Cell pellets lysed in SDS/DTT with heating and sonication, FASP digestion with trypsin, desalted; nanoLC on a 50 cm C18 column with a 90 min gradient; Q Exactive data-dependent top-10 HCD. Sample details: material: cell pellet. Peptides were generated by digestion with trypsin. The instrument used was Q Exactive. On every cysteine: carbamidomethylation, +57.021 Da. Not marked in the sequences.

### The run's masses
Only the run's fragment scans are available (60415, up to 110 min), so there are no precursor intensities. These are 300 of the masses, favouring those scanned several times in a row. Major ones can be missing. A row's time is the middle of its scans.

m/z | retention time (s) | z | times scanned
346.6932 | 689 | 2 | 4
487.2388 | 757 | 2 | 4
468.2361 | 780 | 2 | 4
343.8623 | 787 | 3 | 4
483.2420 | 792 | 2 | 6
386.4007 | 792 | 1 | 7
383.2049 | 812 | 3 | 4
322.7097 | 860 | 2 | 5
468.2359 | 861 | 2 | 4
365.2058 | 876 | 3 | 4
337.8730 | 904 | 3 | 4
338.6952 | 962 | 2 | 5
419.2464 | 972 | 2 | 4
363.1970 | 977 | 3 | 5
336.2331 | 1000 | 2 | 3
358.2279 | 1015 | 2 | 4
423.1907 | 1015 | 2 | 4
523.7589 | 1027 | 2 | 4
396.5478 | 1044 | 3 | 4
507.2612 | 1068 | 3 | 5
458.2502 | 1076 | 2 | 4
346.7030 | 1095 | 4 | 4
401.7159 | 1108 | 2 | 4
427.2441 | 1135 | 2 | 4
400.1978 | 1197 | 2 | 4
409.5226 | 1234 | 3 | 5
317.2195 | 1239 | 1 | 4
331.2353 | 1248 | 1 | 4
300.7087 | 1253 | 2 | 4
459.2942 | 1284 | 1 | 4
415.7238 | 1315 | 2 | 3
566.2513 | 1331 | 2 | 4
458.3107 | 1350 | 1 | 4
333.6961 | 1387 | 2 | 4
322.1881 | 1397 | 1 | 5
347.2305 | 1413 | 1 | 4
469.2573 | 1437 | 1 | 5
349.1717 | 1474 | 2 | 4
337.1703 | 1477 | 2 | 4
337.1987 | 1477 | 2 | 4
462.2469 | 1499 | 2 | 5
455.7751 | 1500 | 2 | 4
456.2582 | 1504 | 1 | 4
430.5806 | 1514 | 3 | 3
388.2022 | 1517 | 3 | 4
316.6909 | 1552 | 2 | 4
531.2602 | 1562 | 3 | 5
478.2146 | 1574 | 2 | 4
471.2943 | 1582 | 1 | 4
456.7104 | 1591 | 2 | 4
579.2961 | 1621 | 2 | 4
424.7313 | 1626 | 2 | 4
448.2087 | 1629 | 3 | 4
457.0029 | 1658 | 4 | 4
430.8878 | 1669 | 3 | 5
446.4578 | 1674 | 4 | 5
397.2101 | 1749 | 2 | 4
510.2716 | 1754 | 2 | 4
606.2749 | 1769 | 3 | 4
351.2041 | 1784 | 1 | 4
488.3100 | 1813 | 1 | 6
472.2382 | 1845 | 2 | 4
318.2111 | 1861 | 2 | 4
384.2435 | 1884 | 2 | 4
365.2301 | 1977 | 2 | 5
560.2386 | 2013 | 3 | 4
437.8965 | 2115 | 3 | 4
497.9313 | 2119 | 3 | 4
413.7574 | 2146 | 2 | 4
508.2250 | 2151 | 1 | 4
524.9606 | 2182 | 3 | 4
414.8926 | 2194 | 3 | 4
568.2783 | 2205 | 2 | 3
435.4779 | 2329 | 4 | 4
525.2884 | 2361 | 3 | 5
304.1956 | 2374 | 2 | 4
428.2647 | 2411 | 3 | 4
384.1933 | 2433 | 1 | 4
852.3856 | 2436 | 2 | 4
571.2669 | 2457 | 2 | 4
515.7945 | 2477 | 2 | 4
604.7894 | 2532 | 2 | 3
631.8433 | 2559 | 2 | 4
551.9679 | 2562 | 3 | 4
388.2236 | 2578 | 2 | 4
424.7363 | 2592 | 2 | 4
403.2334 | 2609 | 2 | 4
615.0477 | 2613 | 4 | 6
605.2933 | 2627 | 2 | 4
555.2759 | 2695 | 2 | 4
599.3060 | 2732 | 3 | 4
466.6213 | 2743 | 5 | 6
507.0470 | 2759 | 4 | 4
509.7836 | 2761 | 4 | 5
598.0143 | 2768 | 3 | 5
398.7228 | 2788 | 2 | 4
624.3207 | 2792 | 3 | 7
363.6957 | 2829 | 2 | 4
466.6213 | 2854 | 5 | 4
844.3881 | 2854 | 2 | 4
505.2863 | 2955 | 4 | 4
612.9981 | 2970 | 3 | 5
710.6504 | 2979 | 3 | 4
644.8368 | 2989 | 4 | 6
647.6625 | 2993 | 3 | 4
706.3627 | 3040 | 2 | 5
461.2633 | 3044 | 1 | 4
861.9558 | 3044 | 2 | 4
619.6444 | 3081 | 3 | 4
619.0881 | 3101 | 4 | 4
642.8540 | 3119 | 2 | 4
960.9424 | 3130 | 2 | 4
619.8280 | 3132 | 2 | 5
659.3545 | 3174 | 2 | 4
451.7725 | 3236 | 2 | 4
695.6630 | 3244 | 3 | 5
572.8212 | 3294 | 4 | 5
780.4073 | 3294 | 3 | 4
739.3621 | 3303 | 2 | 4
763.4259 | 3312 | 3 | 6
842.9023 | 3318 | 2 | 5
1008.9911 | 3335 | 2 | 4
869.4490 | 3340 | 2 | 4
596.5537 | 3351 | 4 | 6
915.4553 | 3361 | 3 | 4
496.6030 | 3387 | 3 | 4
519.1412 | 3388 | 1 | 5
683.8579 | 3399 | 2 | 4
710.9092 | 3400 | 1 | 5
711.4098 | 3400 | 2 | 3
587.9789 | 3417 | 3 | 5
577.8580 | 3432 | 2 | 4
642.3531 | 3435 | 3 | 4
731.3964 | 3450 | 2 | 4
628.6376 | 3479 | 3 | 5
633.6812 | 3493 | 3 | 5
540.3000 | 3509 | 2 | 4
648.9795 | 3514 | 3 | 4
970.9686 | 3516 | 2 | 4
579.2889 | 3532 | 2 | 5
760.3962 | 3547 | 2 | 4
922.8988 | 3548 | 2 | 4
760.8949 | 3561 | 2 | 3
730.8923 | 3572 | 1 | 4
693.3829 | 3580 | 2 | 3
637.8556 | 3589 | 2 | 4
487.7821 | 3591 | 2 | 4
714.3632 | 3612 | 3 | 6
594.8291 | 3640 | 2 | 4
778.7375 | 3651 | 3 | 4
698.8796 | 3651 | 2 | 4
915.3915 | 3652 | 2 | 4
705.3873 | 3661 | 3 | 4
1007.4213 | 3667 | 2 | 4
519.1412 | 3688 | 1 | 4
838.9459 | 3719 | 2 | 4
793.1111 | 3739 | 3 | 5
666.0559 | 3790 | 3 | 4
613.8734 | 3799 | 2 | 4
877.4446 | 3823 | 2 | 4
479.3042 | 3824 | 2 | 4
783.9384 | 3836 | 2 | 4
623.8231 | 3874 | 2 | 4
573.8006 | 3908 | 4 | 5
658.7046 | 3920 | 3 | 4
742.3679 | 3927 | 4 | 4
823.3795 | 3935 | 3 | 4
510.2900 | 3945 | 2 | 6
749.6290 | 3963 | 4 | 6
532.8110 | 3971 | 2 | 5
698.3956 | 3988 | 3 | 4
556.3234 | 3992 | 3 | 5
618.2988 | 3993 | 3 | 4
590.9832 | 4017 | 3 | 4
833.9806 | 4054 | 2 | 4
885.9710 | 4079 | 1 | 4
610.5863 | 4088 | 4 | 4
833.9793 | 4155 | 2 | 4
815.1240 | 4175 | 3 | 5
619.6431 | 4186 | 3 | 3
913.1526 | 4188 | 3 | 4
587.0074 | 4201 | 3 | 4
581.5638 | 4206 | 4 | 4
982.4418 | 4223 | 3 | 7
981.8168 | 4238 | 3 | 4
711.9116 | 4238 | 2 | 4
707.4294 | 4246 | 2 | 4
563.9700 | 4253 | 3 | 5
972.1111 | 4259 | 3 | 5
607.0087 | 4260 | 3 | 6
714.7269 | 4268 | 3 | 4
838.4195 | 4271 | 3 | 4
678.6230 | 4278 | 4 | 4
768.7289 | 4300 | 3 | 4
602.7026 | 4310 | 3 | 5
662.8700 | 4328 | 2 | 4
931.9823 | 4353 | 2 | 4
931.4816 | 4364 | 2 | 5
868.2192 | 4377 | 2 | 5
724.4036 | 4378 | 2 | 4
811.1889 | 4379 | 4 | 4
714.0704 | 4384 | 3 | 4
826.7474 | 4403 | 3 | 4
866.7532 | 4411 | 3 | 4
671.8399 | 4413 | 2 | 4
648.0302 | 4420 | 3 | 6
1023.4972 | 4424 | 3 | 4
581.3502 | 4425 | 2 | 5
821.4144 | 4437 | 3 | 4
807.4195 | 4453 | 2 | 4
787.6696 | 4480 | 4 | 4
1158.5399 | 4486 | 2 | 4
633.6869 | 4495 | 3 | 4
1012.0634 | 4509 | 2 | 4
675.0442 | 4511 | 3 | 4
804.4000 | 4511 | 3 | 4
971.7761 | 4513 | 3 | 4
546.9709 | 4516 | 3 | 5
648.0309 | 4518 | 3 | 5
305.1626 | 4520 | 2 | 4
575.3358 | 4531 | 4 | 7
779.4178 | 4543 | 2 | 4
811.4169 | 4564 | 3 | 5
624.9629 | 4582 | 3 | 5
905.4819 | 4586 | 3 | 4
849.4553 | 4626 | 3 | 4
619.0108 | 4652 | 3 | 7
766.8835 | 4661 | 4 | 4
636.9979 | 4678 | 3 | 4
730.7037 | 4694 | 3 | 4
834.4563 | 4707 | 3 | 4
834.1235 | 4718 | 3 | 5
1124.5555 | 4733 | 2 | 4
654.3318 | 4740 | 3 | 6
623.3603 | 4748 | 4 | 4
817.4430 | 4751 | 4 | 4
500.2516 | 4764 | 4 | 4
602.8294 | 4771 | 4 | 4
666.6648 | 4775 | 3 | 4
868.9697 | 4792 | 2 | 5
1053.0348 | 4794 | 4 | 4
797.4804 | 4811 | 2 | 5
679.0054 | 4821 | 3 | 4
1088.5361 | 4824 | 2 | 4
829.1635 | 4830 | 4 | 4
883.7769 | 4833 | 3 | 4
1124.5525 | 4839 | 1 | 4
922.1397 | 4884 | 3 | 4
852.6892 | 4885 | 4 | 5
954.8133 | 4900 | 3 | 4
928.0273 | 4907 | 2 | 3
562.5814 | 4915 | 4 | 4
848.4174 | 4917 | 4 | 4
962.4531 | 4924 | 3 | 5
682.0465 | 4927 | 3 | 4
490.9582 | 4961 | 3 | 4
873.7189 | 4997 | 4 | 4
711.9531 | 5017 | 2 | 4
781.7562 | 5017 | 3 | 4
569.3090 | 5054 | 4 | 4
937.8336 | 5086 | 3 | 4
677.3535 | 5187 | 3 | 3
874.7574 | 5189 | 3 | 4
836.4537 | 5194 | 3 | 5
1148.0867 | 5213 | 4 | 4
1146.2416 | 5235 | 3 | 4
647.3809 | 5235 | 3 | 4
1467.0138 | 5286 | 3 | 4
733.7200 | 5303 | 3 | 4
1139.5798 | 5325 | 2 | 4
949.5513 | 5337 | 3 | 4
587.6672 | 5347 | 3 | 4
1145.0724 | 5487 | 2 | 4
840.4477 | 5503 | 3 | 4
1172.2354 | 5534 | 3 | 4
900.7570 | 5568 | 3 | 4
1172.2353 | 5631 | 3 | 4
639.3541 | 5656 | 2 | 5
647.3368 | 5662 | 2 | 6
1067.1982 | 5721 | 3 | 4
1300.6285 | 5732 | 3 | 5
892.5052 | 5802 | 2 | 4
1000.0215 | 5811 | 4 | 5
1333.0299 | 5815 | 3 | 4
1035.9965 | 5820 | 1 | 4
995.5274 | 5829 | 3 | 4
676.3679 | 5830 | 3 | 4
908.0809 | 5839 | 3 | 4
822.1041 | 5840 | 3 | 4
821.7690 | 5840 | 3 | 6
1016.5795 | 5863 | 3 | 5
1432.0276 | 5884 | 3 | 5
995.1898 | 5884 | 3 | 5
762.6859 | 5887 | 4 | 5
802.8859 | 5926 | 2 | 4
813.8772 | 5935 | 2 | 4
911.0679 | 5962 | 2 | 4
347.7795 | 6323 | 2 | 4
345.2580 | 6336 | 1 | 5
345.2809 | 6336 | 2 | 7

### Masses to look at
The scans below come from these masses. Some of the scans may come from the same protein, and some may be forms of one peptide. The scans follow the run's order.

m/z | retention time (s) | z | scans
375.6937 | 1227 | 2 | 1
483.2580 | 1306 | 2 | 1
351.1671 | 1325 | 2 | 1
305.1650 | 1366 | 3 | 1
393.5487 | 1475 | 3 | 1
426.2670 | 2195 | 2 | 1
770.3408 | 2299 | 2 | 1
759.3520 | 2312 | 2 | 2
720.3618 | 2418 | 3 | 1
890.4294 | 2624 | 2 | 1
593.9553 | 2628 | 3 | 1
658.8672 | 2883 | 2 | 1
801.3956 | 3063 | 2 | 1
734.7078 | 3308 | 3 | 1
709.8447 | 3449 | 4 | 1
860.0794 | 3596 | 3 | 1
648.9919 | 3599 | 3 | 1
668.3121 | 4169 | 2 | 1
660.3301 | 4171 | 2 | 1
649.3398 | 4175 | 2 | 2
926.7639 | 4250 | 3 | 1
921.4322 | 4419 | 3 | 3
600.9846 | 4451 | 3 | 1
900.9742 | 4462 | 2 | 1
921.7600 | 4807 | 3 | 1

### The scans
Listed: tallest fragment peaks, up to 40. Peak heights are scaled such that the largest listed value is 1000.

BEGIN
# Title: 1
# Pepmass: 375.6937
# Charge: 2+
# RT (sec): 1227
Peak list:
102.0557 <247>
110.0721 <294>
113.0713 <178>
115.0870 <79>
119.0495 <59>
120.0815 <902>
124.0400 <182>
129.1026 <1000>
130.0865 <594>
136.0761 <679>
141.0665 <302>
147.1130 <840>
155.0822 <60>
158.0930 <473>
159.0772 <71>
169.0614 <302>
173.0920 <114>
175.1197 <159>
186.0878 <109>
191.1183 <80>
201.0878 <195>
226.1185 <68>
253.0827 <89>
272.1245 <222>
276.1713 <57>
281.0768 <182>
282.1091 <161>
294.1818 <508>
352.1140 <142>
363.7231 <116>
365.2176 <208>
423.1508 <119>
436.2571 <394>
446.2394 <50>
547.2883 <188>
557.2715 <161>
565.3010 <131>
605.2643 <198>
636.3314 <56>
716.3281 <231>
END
Ranking: {"NAEAAFK": 0.99}
Explained peaks:
* 102.0557 = imm E
* 120.0815 = imm F
* 129.1026 = y1-H2O
* 130.0865 = y1-NH3
* 147.1130 = y1
* 158.0930 = a2
* 169.0614 = b2-NH3
* 173.0920 = int AE-CO
* 186.0878 = b2
* 201.0878 = int AE
* 272.1245 = int AEA
* 276.1713 = y2-H2O
* 294.1818 = y2
* 365.2176 = y3
* 436.2571 = y4
* 547.2883 = y5-H2O
* 565.3010 = y5
* 636.3314 = y6

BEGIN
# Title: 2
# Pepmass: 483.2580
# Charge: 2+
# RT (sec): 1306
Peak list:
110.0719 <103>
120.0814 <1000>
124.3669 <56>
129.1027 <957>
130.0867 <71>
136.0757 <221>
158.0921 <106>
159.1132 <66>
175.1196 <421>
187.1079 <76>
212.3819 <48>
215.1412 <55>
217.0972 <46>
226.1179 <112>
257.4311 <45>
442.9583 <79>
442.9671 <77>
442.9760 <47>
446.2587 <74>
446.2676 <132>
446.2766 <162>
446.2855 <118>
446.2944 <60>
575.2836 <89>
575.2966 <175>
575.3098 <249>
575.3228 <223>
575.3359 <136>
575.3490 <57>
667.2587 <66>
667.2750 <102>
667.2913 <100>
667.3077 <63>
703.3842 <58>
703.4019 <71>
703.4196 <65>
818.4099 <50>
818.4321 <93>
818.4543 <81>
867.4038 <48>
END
Ranking: {"FDKELSAR": 0.99}
Explained peaks:
* 120.0814 = imm F
* 158.0921 = y1-NH3
* 175.1196 = y1
* 446.2766 = y4
* 575.3098 = y5
* 703.4019 = y6
* 818.4321 = y7

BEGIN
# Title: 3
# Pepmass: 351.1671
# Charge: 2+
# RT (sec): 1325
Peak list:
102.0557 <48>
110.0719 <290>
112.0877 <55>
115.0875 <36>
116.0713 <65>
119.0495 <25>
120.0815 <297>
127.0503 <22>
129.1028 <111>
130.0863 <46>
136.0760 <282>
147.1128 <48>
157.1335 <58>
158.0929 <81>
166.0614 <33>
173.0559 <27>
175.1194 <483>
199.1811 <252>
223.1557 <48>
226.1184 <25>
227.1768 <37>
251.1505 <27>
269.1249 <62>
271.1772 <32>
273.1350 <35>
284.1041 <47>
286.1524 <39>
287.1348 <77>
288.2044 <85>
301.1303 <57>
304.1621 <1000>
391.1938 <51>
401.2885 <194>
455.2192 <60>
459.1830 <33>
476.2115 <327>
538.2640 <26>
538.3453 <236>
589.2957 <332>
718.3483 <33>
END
Ranking: no reliable match

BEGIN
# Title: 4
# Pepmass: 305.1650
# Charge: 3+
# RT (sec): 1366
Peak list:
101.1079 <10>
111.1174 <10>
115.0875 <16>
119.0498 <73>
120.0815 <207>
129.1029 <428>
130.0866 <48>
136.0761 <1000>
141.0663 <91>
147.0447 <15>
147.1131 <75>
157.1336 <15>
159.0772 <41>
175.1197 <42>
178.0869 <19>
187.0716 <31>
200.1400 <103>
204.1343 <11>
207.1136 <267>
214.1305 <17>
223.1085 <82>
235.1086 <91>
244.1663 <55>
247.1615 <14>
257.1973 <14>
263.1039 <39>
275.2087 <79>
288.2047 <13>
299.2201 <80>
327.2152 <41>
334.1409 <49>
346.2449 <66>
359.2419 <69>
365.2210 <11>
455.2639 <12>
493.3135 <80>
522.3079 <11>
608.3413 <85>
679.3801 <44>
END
Ranking: {"AYADFAKK": 0.99}
Explained peaks:
* 101.1079 = imm K
* 120.0815 = imm F
* 129.1029 = y1-H2O
* 130.0866 = y1-NH3
* 136.0761 = imm Y
* 147.1131 = y1
* 159.0772 = int AD-CO
* 187.0716 = int AD
* 200.1400 = int AK
* 207.1136 = a2
* 235.1086 = b2
* 247.1615 = y4^2
* 257.1973 = y2-H2O
* 263.1039 = int DF
* 275.2087 = y2
* 334.1409 = int ADF
* 346.2449 = y3
* 493.3135 = y4
* 608.3413 = y5
* 679.3801 = y6

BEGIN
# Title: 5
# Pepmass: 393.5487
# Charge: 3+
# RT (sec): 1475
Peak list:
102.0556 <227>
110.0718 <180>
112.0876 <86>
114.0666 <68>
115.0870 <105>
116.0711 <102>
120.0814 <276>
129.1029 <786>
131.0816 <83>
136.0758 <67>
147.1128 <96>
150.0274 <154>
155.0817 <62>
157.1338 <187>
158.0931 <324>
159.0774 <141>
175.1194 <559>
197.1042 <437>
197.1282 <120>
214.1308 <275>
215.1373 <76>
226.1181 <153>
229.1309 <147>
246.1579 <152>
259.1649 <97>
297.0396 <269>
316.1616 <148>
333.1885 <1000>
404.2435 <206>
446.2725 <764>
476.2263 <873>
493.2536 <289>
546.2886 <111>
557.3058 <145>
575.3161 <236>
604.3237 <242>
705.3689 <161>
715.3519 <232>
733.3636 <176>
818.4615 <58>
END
Relative to scan 2, the neutral mass is about 213.12 Da heavier. The peaks in common include scan 2's y1, y4 and y5.
Ranking: {"GRFDKELSAR": 0.99}
Explained peaks:
* 102.0556 = imm E
* 112.0876 = imm R-NH3
* 120.0814 = imm F
* 131.0816 = int SA-CO
* 158.0931 = y1-NH3
* 159.0774 = int SA
* 175.1194 = y1
* 197.1042 = b2-NH3
* 214.1308 = b2
* 229.1309 = y2-NH3
* 246.1579 = y2
* 316.1616 = y3-NH3
* 333.1885 = y3
* 446.2725 = y4
* 476.2263 = b4
* 557.3058 = y5-H2O
* 575.3161 = y5
* 604.3237 = b5
* 705.3689 = a6
* 715.3519 = b6-H2O
* 733.3636 = b6

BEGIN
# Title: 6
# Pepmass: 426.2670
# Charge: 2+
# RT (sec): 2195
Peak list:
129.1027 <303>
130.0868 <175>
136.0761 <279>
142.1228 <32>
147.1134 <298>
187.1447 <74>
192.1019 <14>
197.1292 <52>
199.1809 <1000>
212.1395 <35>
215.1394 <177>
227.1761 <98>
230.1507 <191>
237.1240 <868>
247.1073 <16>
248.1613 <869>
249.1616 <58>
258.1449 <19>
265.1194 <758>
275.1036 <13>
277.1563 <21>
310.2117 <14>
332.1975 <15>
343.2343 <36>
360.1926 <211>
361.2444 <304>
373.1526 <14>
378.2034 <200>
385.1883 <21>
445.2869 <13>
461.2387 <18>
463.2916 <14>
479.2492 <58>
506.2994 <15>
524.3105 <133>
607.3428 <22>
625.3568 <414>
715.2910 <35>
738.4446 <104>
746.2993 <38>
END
Ranking: {"LITYITK": 0.99}
Explained peaks:
* 129.1027 = y1-H2O
* 130.0868 = y1-NH3
* 136.0761 = imm Y
* 147.1134 = y1
* 187.1447 = int IT-CO
* 197.1292 = int IT-H2O
* 199.1809 = a2
* 215.1394 = int IT
* 227.1761 = b2
* 230.1507 = y2-H2O
* 237.1240 = int TY-CO
* 247.1073 = int TY-H2O
* 248.1613 = y2
* 249.1616 = int YI-CO
* 265.1194 = int TY
* 277.1563 = int YI
* 310.2117 = b3-H2O
* 343.2343 = y3-H2O
* 360.1926 = int ITY-H2O
* 361.2444 = y3
* 378.2034 = int ITY
* 479.2492 = int TYIT
* 506.2994 = y4-H2O
* 524.3105 = y4
* 607.3428 = y5-H2O
* 625.3568 = y5
* 738.4446 = y6

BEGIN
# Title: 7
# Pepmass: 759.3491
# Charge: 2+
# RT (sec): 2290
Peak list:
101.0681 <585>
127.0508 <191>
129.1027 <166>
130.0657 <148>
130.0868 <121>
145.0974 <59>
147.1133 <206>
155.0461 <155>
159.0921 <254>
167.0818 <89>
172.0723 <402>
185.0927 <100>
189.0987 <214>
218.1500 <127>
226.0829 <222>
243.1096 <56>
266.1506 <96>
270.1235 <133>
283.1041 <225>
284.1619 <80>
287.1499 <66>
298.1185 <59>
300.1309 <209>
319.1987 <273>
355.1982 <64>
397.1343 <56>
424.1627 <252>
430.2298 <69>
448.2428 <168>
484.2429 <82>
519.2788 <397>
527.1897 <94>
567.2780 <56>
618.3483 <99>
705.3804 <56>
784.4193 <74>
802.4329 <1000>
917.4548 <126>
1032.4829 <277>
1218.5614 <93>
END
Ranking: {"GNQWDDPSVAETAK": 0.99}
Explained peaks:
* 129.1027 = y1-H2O
* 130.0868 = y1-NH3
* 147.1133 = y1
* 155.0461 = b2-NH3
* 159.0921 = imm W
* 167.0818 = int PS-H2O
* 172.0723 = b2
* 185.0927 = int PS
* 218.1500 = y2
* 243.1096 = int NQ
* 266.1506 = int PSV-H2O
* 283.1041 = b3-NH3
* 284.1619 = int PSV
* 300.1309 = b3
* 319.1987 = y3
* 355.1982 = int PSVA
* 430.2298 = y4-H2O
* 448.2428 = y4
* 484.2429 = int PSVAE
* 519.2788 = y5
* 618.3483 = y6
* 705.3804 = y7
* 784.4193 = y8-H2O
* 802.4329 = y8
* 917.4548 = y9
* 1032.4829 = y10
* 1218.5614 = y11

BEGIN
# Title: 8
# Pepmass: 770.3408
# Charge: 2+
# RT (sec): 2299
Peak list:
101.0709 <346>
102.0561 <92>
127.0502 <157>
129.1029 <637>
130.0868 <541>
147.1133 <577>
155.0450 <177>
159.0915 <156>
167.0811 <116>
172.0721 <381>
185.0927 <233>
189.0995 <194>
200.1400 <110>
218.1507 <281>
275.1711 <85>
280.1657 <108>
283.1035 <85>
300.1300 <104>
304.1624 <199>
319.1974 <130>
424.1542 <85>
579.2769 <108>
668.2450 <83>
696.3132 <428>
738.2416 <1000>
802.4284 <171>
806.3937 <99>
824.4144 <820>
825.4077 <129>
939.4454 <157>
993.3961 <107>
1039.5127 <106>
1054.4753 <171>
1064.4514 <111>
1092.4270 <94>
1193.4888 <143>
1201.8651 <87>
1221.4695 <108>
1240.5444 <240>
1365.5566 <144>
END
Relative to scan 7, this peptide measures about 21.98 Da heavier. The peaks in common include scan 7's b2, b3, y1, y2, y3 and y8. Shifted by that mass: that scan's y9 to 939.4454, y10 to 1054.4753, y11 to 1240.5444.
Ranking: {"GNQWDDPSVAETAK, carrying a sodium ion in place of a proton (+21.982 Da) at an undetermined site": 0.90}
Explained peaks:
* 101.0709 = imm Q
* 102.0561 = imm E
* 129.1029 = y1-H2O
* 130.0868 = y1-NH3
* 147.1133 = y1
* 155.0450 = b2-NH3
* 159.0915 = imm W
* 167.0811 = int PS-H2O
* 172.0721 = b2
* 185.0927 = int PS
* 200.1400 = y2-H2O
* 218.1507 = y2
* 283.1035 = b3-NH3
* 300.1300 = b3
* 319.1974 = y3
* 738.2416 = b6
* 802.4284 = y8
* 939.4454 = y9
* 1054.4753 = y10
* 1092.4270 = b10
* 1193.4888 = a11
* 1221.4695 = b11
* 1240.5444 = y11

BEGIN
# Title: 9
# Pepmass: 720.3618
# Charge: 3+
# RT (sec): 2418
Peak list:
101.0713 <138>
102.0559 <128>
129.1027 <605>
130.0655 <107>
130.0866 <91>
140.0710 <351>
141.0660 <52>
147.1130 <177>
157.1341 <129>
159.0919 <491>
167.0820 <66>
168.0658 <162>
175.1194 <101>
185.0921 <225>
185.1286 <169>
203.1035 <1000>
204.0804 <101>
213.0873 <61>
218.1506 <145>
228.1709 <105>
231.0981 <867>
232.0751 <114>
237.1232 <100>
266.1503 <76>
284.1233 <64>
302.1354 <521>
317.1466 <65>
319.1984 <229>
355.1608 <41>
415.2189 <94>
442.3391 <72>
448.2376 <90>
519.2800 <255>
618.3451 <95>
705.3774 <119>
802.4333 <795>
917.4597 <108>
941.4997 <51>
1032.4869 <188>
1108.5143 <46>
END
Compared with scan 7, this peptide measures about 641.38 Da heavier. Recurring here: that scan's y3, y4, y5, y6, y7, y8, y9 and y10. Shifted by that mass: that scan's b3 to 941.4997 (b9 here).
Ranking: {"TEAIVKGNQWDDPSVAETAK": 0.99}
Explained peaks:
* 101.0713 = imm Q
* 102.0559 = imm E
* 129.1027 = y1-H2O
* 130.0866 = y1-NH3
* 147.1130 = y1
* 157.1341 = int AI-CO
* 159.0919 = imm W
* 167.0820 = int PS-H2O
* 185.0921 = int PS
* 185.1286 = int AI
* 203.1035 = a2
* 213.0873 = b2-H2O
* 218.1506 = y2
* 228.1709 = int VK
* 231.0981 = b2
* 284.1233 = b3-H2O
* 302.1354 = b3
* 319.1984 = y3
* 415.2189 = b4
* 448.2376 = y4
* 519.2800 = y5
* 618.3451 = y6
* 705.3774 = y7
* 802.4333 = y8
* 917.4597 = y9
* 941.4997 = b9
* 1032.4869 = y10

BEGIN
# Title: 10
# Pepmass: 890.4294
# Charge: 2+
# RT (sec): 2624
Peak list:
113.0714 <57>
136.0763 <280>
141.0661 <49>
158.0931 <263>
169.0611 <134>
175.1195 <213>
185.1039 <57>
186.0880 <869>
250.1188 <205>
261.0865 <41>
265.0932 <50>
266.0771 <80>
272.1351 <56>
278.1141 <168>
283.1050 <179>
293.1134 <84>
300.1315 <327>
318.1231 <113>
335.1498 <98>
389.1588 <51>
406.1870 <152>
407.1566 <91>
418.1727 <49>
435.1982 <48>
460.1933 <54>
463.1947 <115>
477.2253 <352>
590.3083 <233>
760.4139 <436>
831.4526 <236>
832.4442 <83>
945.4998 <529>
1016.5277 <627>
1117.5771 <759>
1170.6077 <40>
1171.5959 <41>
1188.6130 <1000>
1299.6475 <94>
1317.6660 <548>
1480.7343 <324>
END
Ranking: {"NANYEATANAGLIAACR": 0.99}
Explained peaks:
* 136.0763 = imm Y
* 158.0931 = a2
* 169.0611 = b2-NH3
* 175.1195 = y1
* 186.0880 = b2
* 250.1188 = int NY-CO
* 272.1351 = a3
* 278.1141 = int NY
* 283.1050 = b3-NH3
* 293.1134 = int YE
* 300.1315 = b3
* 318.1231 = y2-NH3
* 335.1498 = y2
* 389.1588 = y3-NH3
* 406.1870 = y3
* 407.1566 = int NYE
* 435.1982 = a4
* 460.1933 = y4-NH3
* 463.1947 = b4
* 477.2253 = y4
* 590.3083 = y5
* 760.4139 = y7
* 831.4526 = y8
* 945.4998 = y9
* 1016.5277 = y10
* 1117.5771 = y11
* 1170.6077 = y12-H2O
* 1171.5959 = y12-NH3
* 1188.6130 = y12
* 1299.6475 = y13-H2O
* 1317.6660 = y13
* 1480.7343 = y14

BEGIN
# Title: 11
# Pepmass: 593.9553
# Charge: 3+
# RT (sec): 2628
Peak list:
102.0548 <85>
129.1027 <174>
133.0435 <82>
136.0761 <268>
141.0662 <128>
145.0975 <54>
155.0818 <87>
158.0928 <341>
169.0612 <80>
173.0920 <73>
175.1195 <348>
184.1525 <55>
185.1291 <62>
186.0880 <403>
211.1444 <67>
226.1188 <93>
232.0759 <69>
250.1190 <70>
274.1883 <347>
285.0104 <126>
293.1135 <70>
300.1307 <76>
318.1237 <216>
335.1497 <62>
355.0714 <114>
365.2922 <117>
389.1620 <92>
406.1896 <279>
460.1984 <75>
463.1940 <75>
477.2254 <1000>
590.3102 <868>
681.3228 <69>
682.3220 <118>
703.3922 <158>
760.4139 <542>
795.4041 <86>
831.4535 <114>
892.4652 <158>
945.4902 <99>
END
The same neutral mass as scan 10, in a different charge state and at about the same time. The peaks in common include scan 10's y1, y2, y3, y4, y5, y7, y8 and y9.
Ranking: {"NANYEATANAGLIAACR": 0.99}
Explained peaks:
* 102.0548 = imm E
* 133.0435 = imm C(cam)
* 136.0761 = imm Y
* 145.0975 = int AT-CO
* 155.0818 = int AT-H2O
* 158.0928 = a2
* 169.0612 = b2-NH3
* 173.0920 = int AT
* 175.1195 = y1
* 185.1291 = int IA
* 186.0880 = b2
* 232.0759 = int AC
* 293.1135 = int YE
* 300.1307 = b3
* 318.1237 = y2-NH3
* 335.1497 = y2
* 389.1620 = y3-NH3
* 406.1896 = y3
* 460.1984 = y4-NH3
* 463.1940 = b4
* 477.2254 = y4
* 590.3102 = y5
* 703.3922 = y6
* 760.4139 = y7
* 831.4535 = y8
* 945.4902 = y9

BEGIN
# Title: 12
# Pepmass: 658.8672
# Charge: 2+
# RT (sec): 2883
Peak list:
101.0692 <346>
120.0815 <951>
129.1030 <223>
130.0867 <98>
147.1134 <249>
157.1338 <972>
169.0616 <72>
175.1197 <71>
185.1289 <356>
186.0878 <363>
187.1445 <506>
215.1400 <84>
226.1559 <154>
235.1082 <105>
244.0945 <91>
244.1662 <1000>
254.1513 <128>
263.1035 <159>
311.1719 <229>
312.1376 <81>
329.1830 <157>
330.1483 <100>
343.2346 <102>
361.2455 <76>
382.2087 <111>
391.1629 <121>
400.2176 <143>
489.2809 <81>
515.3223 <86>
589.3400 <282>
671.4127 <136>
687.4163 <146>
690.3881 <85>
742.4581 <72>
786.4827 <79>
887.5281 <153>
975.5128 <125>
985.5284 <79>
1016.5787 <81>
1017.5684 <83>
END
Ranking: {"AIFDQAGVTAVPK": 0.99}
Explained peaks:
* 120.0815 = imm F
* 129.1030 = y1-H2O
* 130.0867 = y1-NH3
* 147.1134 = y1
* 157.1338 = a2
* 185.1289 = b2
* 226.1559 = y2-H2O
* 235.1082 = int FD-CO
* 244.0945 = int DQ
* 244.1662 = y2
* 263.1035 = int FD
* 329.1830 = int AGVT
* 343.2346 = y3
* 391.1629 = int FDQ
* 515.3223 = y5
* 671.4127 = y7
* 742.4581 = y8
* 985.5284 = y10
Likely co-fragmented peptide: ANIETVVVGVGTR/2 at m/z 657.87, with y1 175.1197, b2 186.0878, y5 489.2809, y7 687.4163, y8 786.4827, y9 887.5281, y10 1016.5787

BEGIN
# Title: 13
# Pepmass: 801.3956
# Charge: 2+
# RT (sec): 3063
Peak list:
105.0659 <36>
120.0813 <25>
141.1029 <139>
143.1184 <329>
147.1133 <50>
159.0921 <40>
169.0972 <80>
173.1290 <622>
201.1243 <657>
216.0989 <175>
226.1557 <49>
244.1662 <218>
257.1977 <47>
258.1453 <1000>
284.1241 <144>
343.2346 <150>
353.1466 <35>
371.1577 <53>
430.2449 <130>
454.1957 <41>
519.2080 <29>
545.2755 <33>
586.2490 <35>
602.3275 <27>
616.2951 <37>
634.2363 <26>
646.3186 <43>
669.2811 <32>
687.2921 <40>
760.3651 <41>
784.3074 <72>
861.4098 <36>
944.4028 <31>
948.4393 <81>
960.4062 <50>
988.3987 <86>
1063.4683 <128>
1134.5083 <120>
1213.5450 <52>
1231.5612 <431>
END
Ranking: {"SLGIPADSTNTDWPK": 0.99}
Explained peaks:
* 141.1029 = int PA-CO
* 147.1133 = y1
* 159.0921 = imm W
* 169.0972 = int PA
* 173.1290 = a2
* 201.1243 = b2
* 216.0989 = int TN
* 226.1557 = y2-H2O
* 244.1662 = y2
* 258.1453 = b3
* 284.1241 = int PAD
* 371.1577 = int PADS
* 430.2449 = y3
* 545.2755 = y4
* 586.2490 = int PADSTN
* 646.3186 = y5
* 760.3651 = y6
* 861.4098 = y7
* 948.4393 = y8
* 1063.4683 = y9
* 1134.5083 = y10
* 1213.5450 = y11-H2O
* 1231.5612 = y11

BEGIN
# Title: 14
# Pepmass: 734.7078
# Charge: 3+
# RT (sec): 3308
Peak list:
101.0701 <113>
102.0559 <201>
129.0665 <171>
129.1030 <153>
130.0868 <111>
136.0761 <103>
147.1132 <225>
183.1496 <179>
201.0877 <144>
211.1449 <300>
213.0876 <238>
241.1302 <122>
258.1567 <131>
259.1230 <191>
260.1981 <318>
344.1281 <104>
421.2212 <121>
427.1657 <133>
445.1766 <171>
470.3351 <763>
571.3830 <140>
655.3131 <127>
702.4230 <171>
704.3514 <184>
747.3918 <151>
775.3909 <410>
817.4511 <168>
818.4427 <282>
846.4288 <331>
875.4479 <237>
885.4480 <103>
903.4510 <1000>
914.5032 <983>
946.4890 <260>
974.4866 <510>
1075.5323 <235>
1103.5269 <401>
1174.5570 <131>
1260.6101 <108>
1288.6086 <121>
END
Ranking: {"TRYPWAAGAEANPDMTPIIK": 0.99}
Explained peaks:
* 101.0701 = int AG-CO
* 102.0559 = imm E
* 129.0665 = int AG
* 129.1030 = y1-H2O
* 130.0868 = y1-NH3
* 136.0761 = imm Y
* 147.1132 = y1
* 183.1496 = int PI-CO
* 201.0877 = int AE
* 211.1449 = int PI
* 213.0876 = int PD
* 241.1302 = b2-NH3
* 258.1567 = b2
* 260.1981 = y2
* 344.1281 = int PDM
* 421.2212 = b3
* 445.1766 = int PDMT
* 470.3351 = y4
* 571.3830 = y5
* 655.3131 = int PDMTPI
* 702.4230 = y6
* 704.3514 = b5
* 747.3918 = a6
* 775.3909 = b6
* 817.4511 = y7
* 846.4288 = b7
* 903.4510 = b8
* 914.5032 = y8
* 946.4890 = a9
* 974.4866 = b9
* 1075.5323 = a10
* 1103.5269 = b10
* 1174.5570 = b11
* 1260.6101 = a12
* 1288.6086 = b12

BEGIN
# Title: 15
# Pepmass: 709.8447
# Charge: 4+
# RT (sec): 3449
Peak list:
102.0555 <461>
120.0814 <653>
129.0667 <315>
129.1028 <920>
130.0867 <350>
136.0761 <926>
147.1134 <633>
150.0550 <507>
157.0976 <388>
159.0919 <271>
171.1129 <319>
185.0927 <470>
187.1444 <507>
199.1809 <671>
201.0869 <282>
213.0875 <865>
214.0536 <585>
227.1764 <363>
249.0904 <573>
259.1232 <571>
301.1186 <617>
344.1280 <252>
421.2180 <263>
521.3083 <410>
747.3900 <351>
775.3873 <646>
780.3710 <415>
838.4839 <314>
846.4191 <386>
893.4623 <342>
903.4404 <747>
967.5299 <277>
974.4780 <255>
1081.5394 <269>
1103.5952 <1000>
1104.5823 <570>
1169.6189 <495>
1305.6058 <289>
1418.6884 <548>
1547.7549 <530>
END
Compared with scan 14, this peptide measures about 634.25 Da heavier. The peaks in common include scan 14's b3, b6, b7, b8, b9 and y1.
Ranking: {"TRYPWAAGAEAN(+0.98)PDMTPIIKENMMK": 0.85}
Explained peaks:
* 102.0555 = imm E
* 129.1028 = y1-H2O
* 130.0867 = y1-NH3
* 136.0761 = imm Y
* 147.1134 = y1
* 159.0919 = imm W
* 344.1280 = int PDM
* 421.2180 = b3
* 747.3900 = a6
* 775.3873 = b6
* 780.3710 = y6
* 846.4191 = b7
* 893.4623 = y7
* 903.4404 = b8
* 974.4780 = b9
* 1103.5952 = y9
* 1547.7549 = y13

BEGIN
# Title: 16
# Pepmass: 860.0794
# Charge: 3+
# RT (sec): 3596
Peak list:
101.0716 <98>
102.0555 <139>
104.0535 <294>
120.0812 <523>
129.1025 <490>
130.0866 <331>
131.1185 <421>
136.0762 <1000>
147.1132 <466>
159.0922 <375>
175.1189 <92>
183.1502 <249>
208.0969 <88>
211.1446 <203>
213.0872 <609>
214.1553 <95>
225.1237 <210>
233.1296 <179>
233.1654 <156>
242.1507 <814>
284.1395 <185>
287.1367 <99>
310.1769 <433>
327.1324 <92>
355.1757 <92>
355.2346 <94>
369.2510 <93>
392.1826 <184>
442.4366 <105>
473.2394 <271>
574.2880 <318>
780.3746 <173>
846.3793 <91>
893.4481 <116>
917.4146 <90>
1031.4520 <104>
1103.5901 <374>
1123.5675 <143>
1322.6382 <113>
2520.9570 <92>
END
Compared with scan 15, the neutral mass is about 258.13 Da lighter. The peaks in common include scan 15's y1, y6, y7 and y9.
Ranking: {"YPWAAGAEANPDMTPIIKENMMK": 0.90}
Explained peaks:
* 102.0555 = imm E
* 104.0535 = imm M
* 129.1025 = y1-H2O
* 130.0866 = y1-NH3
* 136.0762 = imm Y
* 147.1132 = y1
* 159.0922 = imm W
* 233.1296 = a2
* 327.1324 = int NPD
* 355.1757 = int PWA
* 780.3746 = y6
* 846.3793 = b8
* 893.4481 = y7
* 917.4146 = b9
* 1031.4520 = b10
* 1103.5901 = y9

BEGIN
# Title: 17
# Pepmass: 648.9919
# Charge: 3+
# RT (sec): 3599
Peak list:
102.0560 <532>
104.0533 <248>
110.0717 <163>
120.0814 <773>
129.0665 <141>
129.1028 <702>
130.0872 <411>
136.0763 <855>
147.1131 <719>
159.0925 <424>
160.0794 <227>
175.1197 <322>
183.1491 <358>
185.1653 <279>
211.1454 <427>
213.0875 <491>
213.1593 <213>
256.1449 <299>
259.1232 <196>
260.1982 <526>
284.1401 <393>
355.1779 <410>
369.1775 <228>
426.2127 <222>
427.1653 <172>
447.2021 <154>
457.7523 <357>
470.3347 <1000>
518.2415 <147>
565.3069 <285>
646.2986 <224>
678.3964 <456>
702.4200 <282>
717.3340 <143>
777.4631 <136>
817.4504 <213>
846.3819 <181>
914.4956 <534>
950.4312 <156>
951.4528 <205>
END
Compared with scan 14, the neutral mass is about 257.15 Da lighter. The peaks in common include scan 14's y1, y2, y4, y6, y7 and y8. Shifted by that mass: that scan's b5 to 447.2021 (b3 here), b6 to 518.2415 (b4 here), b8 to 646.2986 (b6 here), b9 to 717.3340 (b7 here), b10 to 846.3819 (b8 here).
Ranking: {"YPWAAGAEANPDMTPIIK": 0.99}
Explained peaks:
* 102.0560 = imm E
* 104.0533 = imm M
* 129.0665 = int AG
* 129.1028 = y1-H2O
* 130.0872 = y1-NH3
* 136.0763 = imm Y
* 147.1131 = y1
* 159.0925 = imm W
* 183.1491 = int PI-CO
* 211.1454 = int PI
* 213.0875 = int PD
* 256.1449 = int PW-CO
* 260.1982 = y2
* 284.1401 = int PW
* 355.1779 = int PWA
* 426.2127 = int PWAA
* 447.2021 = b3
* 457.7523 = y8^2
* 470.3347 = y4
* 518.2415 = b4
* 646.2986 = b6
* 702.4200 = y6
* 717.3340 = b7
* 817.4504 = y7
* 846.3819 = b8
* 914.4956 = y8

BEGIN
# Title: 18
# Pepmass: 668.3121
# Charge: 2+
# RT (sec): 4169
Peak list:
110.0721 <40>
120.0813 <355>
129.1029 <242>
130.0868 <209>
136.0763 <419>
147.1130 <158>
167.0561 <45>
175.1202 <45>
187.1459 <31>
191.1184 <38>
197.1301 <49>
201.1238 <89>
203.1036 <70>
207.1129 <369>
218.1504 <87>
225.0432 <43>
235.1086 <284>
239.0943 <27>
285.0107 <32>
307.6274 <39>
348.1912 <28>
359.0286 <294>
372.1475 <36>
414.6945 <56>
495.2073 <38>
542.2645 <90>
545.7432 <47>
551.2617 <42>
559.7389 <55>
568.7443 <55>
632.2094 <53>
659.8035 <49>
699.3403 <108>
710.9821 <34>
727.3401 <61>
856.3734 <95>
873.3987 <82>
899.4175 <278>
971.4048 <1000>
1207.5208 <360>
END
Ranking: {"AYLLDLEDFAK with a calcium ion in place of two protons (+37.947 Da); the site is not settled": 0.90}
Explained peaks:
* 120.0813 = imm F
* 129.1029 = y1-H2O
* 130.0868 = y1-NH3
* 136.0763 = imm Y
* 147.1130 = y1
* 201.1238 = y2-NH3
* 207.1129 = a2
* 218.1504 = y2
* 235.1086 = b2
* 348.1912 = b3
* 551.2617 = y9^2
* 659.8035 = precursor-NH3^2
* 699.3403 = a6
* 727.3401 = b6
* 856.3734 = b7
* 971.4048 = b8

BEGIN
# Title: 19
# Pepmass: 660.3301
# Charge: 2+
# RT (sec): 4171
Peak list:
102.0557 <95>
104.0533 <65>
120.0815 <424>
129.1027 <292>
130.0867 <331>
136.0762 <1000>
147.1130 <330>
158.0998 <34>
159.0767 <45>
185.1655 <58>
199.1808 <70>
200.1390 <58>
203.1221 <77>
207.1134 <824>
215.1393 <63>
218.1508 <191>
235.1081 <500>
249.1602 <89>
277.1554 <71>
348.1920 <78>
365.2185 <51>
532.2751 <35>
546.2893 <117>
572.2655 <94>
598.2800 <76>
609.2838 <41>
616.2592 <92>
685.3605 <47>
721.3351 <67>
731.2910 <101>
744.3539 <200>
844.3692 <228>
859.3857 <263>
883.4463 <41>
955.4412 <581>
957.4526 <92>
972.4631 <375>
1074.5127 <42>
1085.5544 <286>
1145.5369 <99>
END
Against scan 18, this peptide measures about 15.96 Da lighter. Recurring here: that scan's b2, b3, y1 and y2. Shifted by that mass: scan 18's b8 to 955.4412.
Ranking: {"AYLLDLEDFAK + a sodium ion in place of a proton (+21.982 Da) (site open)": 0.90}
Explained peaks:
* 102.0557 = imm E
* 120.0815 = imm F
* 129.1027 = y1-H2O
* 130.0867 = y1-NH3
* 136.0762 = imm Y
* 147.1130 = y1
* 200.1390 = y2-H2O
* 207.1134 = a2
* 218.1508 = y2
* 235.1081 = b2
* 249.1602 = int YL-CO
* 277.1554 = int YL
* 348.1920 = b3
* 365.2185 = y3
* 598.2800 = b5
* 609.2838 = y5
* 859.3857 = y7
* 955.4412 = b8
* 972.4631 = y8
* 1085.5544 = y9

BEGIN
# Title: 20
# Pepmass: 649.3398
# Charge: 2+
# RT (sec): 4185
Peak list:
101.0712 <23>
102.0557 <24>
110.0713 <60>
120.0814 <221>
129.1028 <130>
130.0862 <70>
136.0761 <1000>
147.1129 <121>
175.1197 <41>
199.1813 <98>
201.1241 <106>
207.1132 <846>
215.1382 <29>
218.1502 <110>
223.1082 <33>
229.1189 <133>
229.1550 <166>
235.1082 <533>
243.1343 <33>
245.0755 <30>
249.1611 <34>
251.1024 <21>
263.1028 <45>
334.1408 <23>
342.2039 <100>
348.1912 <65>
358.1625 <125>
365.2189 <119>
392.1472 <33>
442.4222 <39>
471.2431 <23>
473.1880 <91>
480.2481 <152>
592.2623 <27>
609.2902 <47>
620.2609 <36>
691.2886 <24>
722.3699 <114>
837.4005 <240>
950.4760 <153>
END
Compared with scan 19, the neutral mass is about 21.98 Da lighter. The peaks in common include that scan's b2, b3, y1, y2, y3 and y5. Moved by the same mass: that scan's y7 to 837.4005, y8 to 950.4760.
Ranking: {"AYLLDLEDFAK": 0.99}
Explained peaks:
* 102.0557 = imm E
* 120.0814 = imm F
* 129.1028 = y1-H2O
* 130.0862 = y1-NH3
* 136.0761 = imm Y
* 147.1129 = y1
* 201.1241 = y2-NH3
* 207.1132 = a2
* 215.1382 = int LE-CO
* 218.1502 = y2
* 229.1189 = int LD
* 235.1082 = b2
* 243.1343 = int LE
* 245.0755 = int ED
* 263.1028 = int DF
* 334.1408 = int DFA
* 342.2039 = int LLD
* 348.1912 = b3
* 358.1625 = int DLE
* 365.2189 = y3
* 392.1472 = int EDF
* 471.2431 = int LDLE
* 473.1880 = int DLED
* 480.2481 = y4
* 592.2623 = y5-NH3
* 609.2902 = y5
* 722.3699 = y6
* 837.4005 = y7
* 950.4760 = y8

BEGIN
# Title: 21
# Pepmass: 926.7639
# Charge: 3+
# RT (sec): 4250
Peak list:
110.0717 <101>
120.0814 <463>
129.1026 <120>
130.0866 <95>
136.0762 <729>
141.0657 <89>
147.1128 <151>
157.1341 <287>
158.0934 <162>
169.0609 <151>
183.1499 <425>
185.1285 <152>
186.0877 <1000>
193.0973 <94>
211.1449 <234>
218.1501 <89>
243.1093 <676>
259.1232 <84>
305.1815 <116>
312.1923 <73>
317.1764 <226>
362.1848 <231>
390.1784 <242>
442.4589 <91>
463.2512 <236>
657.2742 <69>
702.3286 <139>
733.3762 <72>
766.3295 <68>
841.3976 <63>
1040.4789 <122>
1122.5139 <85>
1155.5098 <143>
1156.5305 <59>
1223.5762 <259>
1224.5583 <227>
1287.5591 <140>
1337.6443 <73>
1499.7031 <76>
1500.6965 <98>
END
Ranking: {"NAGFVPITNDDAYITCLFGYHM(+15.99)SR": 0.60}
Explained peaks:
* 110.0717 = imm H
* 120.0814 = imm F
* 136.0762 = imm Y
* 158.0934 = a2
* 169.0609 = b2-NH3
* 183.1499 = int PI-CO
* 186.0877 = b2
* 211.1449 = int PI
* 243.1093 = b3
* 312.1923 = int PIT
* 362.1848 = a4
* 390.1784 = b4
* 702.3286 = y6-CH4SO
* 766.3295 = y6
* 1122.5139 = y9-CH4SO
* 1287.5591 = y10
* 1499.7031 = y12-CH4SO
* 1500.6965 = y12-CH4SO 13C

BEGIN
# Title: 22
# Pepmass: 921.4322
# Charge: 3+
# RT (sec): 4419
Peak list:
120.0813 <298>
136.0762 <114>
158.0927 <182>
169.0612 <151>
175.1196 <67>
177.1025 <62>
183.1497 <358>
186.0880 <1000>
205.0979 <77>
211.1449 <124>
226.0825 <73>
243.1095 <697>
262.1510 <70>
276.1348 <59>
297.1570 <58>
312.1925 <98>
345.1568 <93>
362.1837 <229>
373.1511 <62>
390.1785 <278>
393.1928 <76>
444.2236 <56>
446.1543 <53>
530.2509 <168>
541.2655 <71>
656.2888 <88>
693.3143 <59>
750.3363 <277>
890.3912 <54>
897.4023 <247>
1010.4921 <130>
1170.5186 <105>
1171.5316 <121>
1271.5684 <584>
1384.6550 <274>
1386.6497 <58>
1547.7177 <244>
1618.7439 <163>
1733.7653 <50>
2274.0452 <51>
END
Ranking: {"NAGFVPITNDDAYITCLFGYHMSR": 0.99}
Explained peaks:
* 120.0813 = imm F
* 136.0762 = imm Y
* 158.0927 = a2
* 169.0612 = b2-NH3
* 175.1196 = y1
* 177.1025 = int GF-CO
* 183.1497 = int PI-CO
* 186.0880 = b2
* 205.0979 = int GF
* 211.1449 = int PI
* 226.0825 = b3-NH3
* 243.1095 = b3
* 262.1510 = y2
* 276.1348 = int AGF
* 312.1925 = int PIT
* 362.1837 = a4
* 373.1511 = b4-NH3
* 390.1785 = b4
* 393.1928 = y3
* 446.1543 = int TNDD
* 530.2509 = y4
* 541.2655 = int PITND
* 656.2888 = int PITNDD
* 693.3143 = y5
* 750.3363 = y6
* 897.4023 = y7
* 1010.4921 = y8
* 1170.5186 = y9
* 1171.5316 = y9 13C
* 1271.5684 = y10
* 1384.6550 = y11
* 1547.7177 = y12
* 1618.7439 = y13
* 2274.0452 = y19

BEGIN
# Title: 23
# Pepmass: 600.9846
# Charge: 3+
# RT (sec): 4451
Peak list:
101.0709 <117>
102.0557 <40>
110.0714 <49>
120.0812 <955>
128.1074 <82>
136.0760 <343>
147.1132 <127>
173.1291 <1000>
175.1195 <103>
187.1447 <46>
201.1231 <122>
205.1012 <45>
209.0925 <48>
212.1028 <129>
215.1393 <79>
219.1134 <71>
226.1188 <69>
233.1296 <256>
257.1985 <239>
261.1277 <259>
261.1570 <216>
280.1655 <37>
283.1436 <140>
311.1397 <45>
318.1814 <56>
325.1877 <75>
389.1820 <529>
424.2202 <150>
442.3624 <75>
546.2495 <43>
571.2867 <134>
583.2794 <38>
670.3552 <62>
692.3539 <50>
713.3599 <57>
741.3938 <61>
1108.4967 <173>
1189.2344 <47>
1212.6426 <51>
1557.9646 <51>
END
Ranking: {"SIPYQPNIFAVFYNK": 0.99}
Explained peaks:
* 101.0709 = imm Q
* 120.0812 = imm F
* 136.0760 = imm Y
* 147.1132 = y1
* 173.1291 = a2
* 201.1231 = b2
* 212.1028 = int PN
* 219.1134 = int FA
* 226.1188 = int QP
* 261.1570 = y2
* 280.1655 = b3-H2O
* 283.1436 = int FY-CO
* 311.1397 = int FY
* 318.1814 = int FAV
* 325.1877 = int PNI
* 389.1820 = int PYQ
* 424.2202 = y3
* 571.2867 = y4
* 670.3552 = y5
* 713.3599 = int PYQPNI
* 741.3938 = y6
* 1212.6426 = y10

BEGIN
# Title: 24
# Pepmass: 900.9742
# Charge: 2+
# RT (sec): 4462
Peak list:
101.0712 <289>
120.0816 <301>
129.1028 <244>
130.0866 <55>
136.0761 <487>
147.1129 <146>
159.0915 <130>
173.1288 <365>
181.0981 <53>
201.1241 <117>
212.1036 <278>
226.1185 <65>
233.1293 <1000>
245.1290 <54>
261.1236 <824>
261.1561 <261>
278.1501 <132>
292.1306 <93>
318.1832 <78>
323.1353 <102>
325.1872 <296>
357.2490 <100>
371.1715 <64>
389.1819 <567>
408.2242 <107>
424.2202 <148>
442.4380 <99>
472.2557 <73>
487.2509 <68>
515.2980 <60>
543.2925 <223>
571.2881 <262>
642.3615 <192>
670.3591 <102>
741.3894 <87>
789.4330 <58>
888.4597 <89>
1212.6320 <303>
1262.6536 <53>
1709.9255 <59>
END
Same neutral mass as scan 23, in a different charge state and at about the same time. The peaks in common include scan 23's b2, y1, y2, y3, y4, y5, y6 and y10.
Ranking: {"SIPYQPNIFAVFYNK": 0.99}
Explained peaks:
* 101.0712 = imm Q
* 120.0816 = imm F
* 129.1028 = y1-H2O
* 130.0866 = y1-NH3
* 136.0761 = imm Y
* 147.1129 = y1
* 173.1288 = a2
* 201.1241 = b2
* 261.1561 = y2
* 318.1832 = int FAV
* 325.1872 = int PNI
* 389.1819 = int PYQ
* 424.2202 = y3
* 472.2557 = int PNIF
* 543.2925 = int PNIFA
* 571.2881 = y4
* 642.3615 = int PNIFAV
* 670.3591 = y5
* 741.3894 = y6
* 888.4597 = y7
* 1212.6320 = y10

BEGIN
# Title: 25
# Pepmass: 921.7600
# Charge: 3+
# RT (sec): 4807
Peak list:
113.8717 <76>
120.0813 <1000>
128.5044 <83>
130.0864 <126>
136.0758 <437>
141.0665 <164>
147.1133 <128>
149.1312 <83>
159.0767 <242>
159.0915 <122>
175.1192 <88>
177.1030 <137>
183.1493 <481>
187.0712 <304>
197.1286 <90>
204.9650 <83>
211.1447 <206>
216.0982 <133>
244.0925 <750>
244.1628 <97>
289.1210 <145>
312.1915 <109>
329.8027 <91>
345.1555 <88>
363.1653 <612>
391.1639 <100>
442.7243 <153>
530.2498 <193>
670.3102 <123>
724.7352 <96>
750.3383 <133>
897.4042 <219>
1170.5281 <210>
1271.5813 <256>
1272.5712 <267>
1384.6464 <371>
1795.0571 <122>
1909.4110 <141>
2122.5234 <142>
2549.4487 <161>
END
Against scan 22, this peptide measures about 0.98 Da heavier. Recurring here: that scan's y1, y4, y6, y7, y9, y10 and y11. Moved by the same mass: that scan's b2 to 187.0712, b3 to 244.0925, b4 to 391.1639.
Ranking: {"N(+0.98)AGFVPITNDDAYITCLFGYHMSR": 0.85}
Explained peaks:
* 120.0813 = imm F
* 136.0758 = imm Y
* 159.0767 = a2
* 175.1192 = y1
* 183.1493 = int PI-CO
* 187.0712 = b2
* 197.1286 = int VP
* 211.1447 = int PI
* 216.0982 = a3
* 244.0925 = b3
* 312.1915 = int PIT
* 363.1653 = a4
* 391.1639 = b4
* 530.2498 = y4
* 750.3383 = y6
* 897.4042 = y7
* 1170.5281 = y9
* 1271.5813 = y10
* 1384.6464 = y11

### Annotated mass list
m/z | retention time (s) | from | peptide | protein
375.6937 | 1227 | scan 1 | NAEAAFK | ABC transporter, solute-binding protein (A0A0B7H298)
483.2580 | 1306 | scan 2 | FDKELSAR | ABC transporter, solute-binding protein (A0A0B7H298)
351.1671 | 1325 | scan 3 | no label | -
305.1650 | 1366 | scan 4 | AYADFAKK | ABC transporter, solute-binding protein (A0A0B7H298)
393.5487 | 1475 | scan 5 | GRFDKELSAR | ABC transporter, solute-binding protein (A0A0B7H298)
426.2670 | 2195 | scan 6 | LITYITK | ABC transporter, solute-binding protein (A0A0B7H298)
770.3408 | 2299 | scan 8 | GNQWDDPSVAETAK with a sodium ion in place of a proton (+21.982 Da) (unlocalised) | ABC transporter, solute-binding protein (A0A0B7H298)
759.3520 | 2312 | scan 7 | GNQWDDPSVAETAK | ABC transporter, solute-binding protein (A0A0B7H298)
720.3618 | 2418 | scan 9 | TEAIVKGNQWDDPSVAETAK | ABC transporter, solute-binding protein (A0A0B7H298)
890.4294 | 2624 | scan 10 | NANYEATANAGLIAACR | ABC transporter, solute-binding protein (A0A0B7H298)
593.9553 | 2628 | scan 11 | NANYEATANAGLIAACR | ABC transporter, solute-binding protein (A0A0B7H298)
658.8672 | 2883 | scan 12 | AIFDQAGVTAVPK | ABC transporter, solute-binding protein (A0A0B7H298)
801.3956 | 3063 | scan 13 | SLGIPADSTNTDWPK | ABC transporter, solute-binding protein (A0A0B7H298)
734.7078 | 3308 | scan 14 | TRYPWAAGAEANPDMTPIIK | ABC transporter, solute-binding protein (A0A0B7H298)
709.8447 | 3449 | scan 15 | TRYPWAAGAEAN(+0.98)PDMTPIIKENMMK | ABC transporter, solute-binding protein (A0A0B7H298)
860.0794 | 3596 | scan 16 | YPWAAGAEANPDMTPIIKENMMK | ABC transporter, solute-binding protein (A0A0B7H298)
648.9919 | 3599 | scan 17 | YPWAAGAEANPDMTPIIK | ABC transporter, solute-binding protein (A0A0B7H298)
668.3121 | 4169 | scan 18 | AYLLDLEDFAK with a calcium ion in place of two protons (+37.947 Da); the site is not settled | ABC transporter, solute-binding protein (A0A0B7H298)
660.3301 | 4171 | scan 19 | AYLLDLEDFAK + a sodium ion in place of a proton (+21.982 Da) (site open) | ABC transporter, solute-binding protein (A0A0B7H298)
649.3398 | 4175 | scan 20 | AYLLDLEDFAK | ABC transporter, solute-binding protein (A0A0B7H298)
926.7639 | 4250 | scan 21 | NAGFVPITNDDAYITCLFGYHM(+15.99)SR (uncertain) | ABC transporter, solute-binding protein (A0A0B7H298), if the peptide is right
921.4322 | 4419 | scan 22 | NAGFVPITNDDAYITCLFGYHMSR | ABC transporter, solute-binding protein (A0A0B7H298)
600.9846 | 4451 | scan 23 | SIPYQPNIFAVFYNK | ABC transporter, solute-binding protein (A0A0B7H298)
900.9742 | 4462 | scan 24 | SIPYQPNIFAVFYNK | ABC transporter, solute-binding protein (A0A0B7H298)
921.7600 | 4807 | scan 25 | N(+0.98)AGFVPITNDDAYITCLFGYHMSR | ABC transporter, solute-binding protein (A0A0B7H298)

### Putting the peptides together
- Scans 1, 2, 4, 5, 6, 7, 8, 9, 10, 11, 12, 13, 14, 15, 16, 17, 18, 19, 20, 22, 23, 24 and 25: 17 peptides of ABC transporter, solute-binding protein (FUT82_03720, A0A0B7H298, Treponema phagedenis). These scans cover residues 107-134, 143-170, 184-207, 214-241, 322-360 and 374-398 of its 418 residues. Scan 21 may belong here too.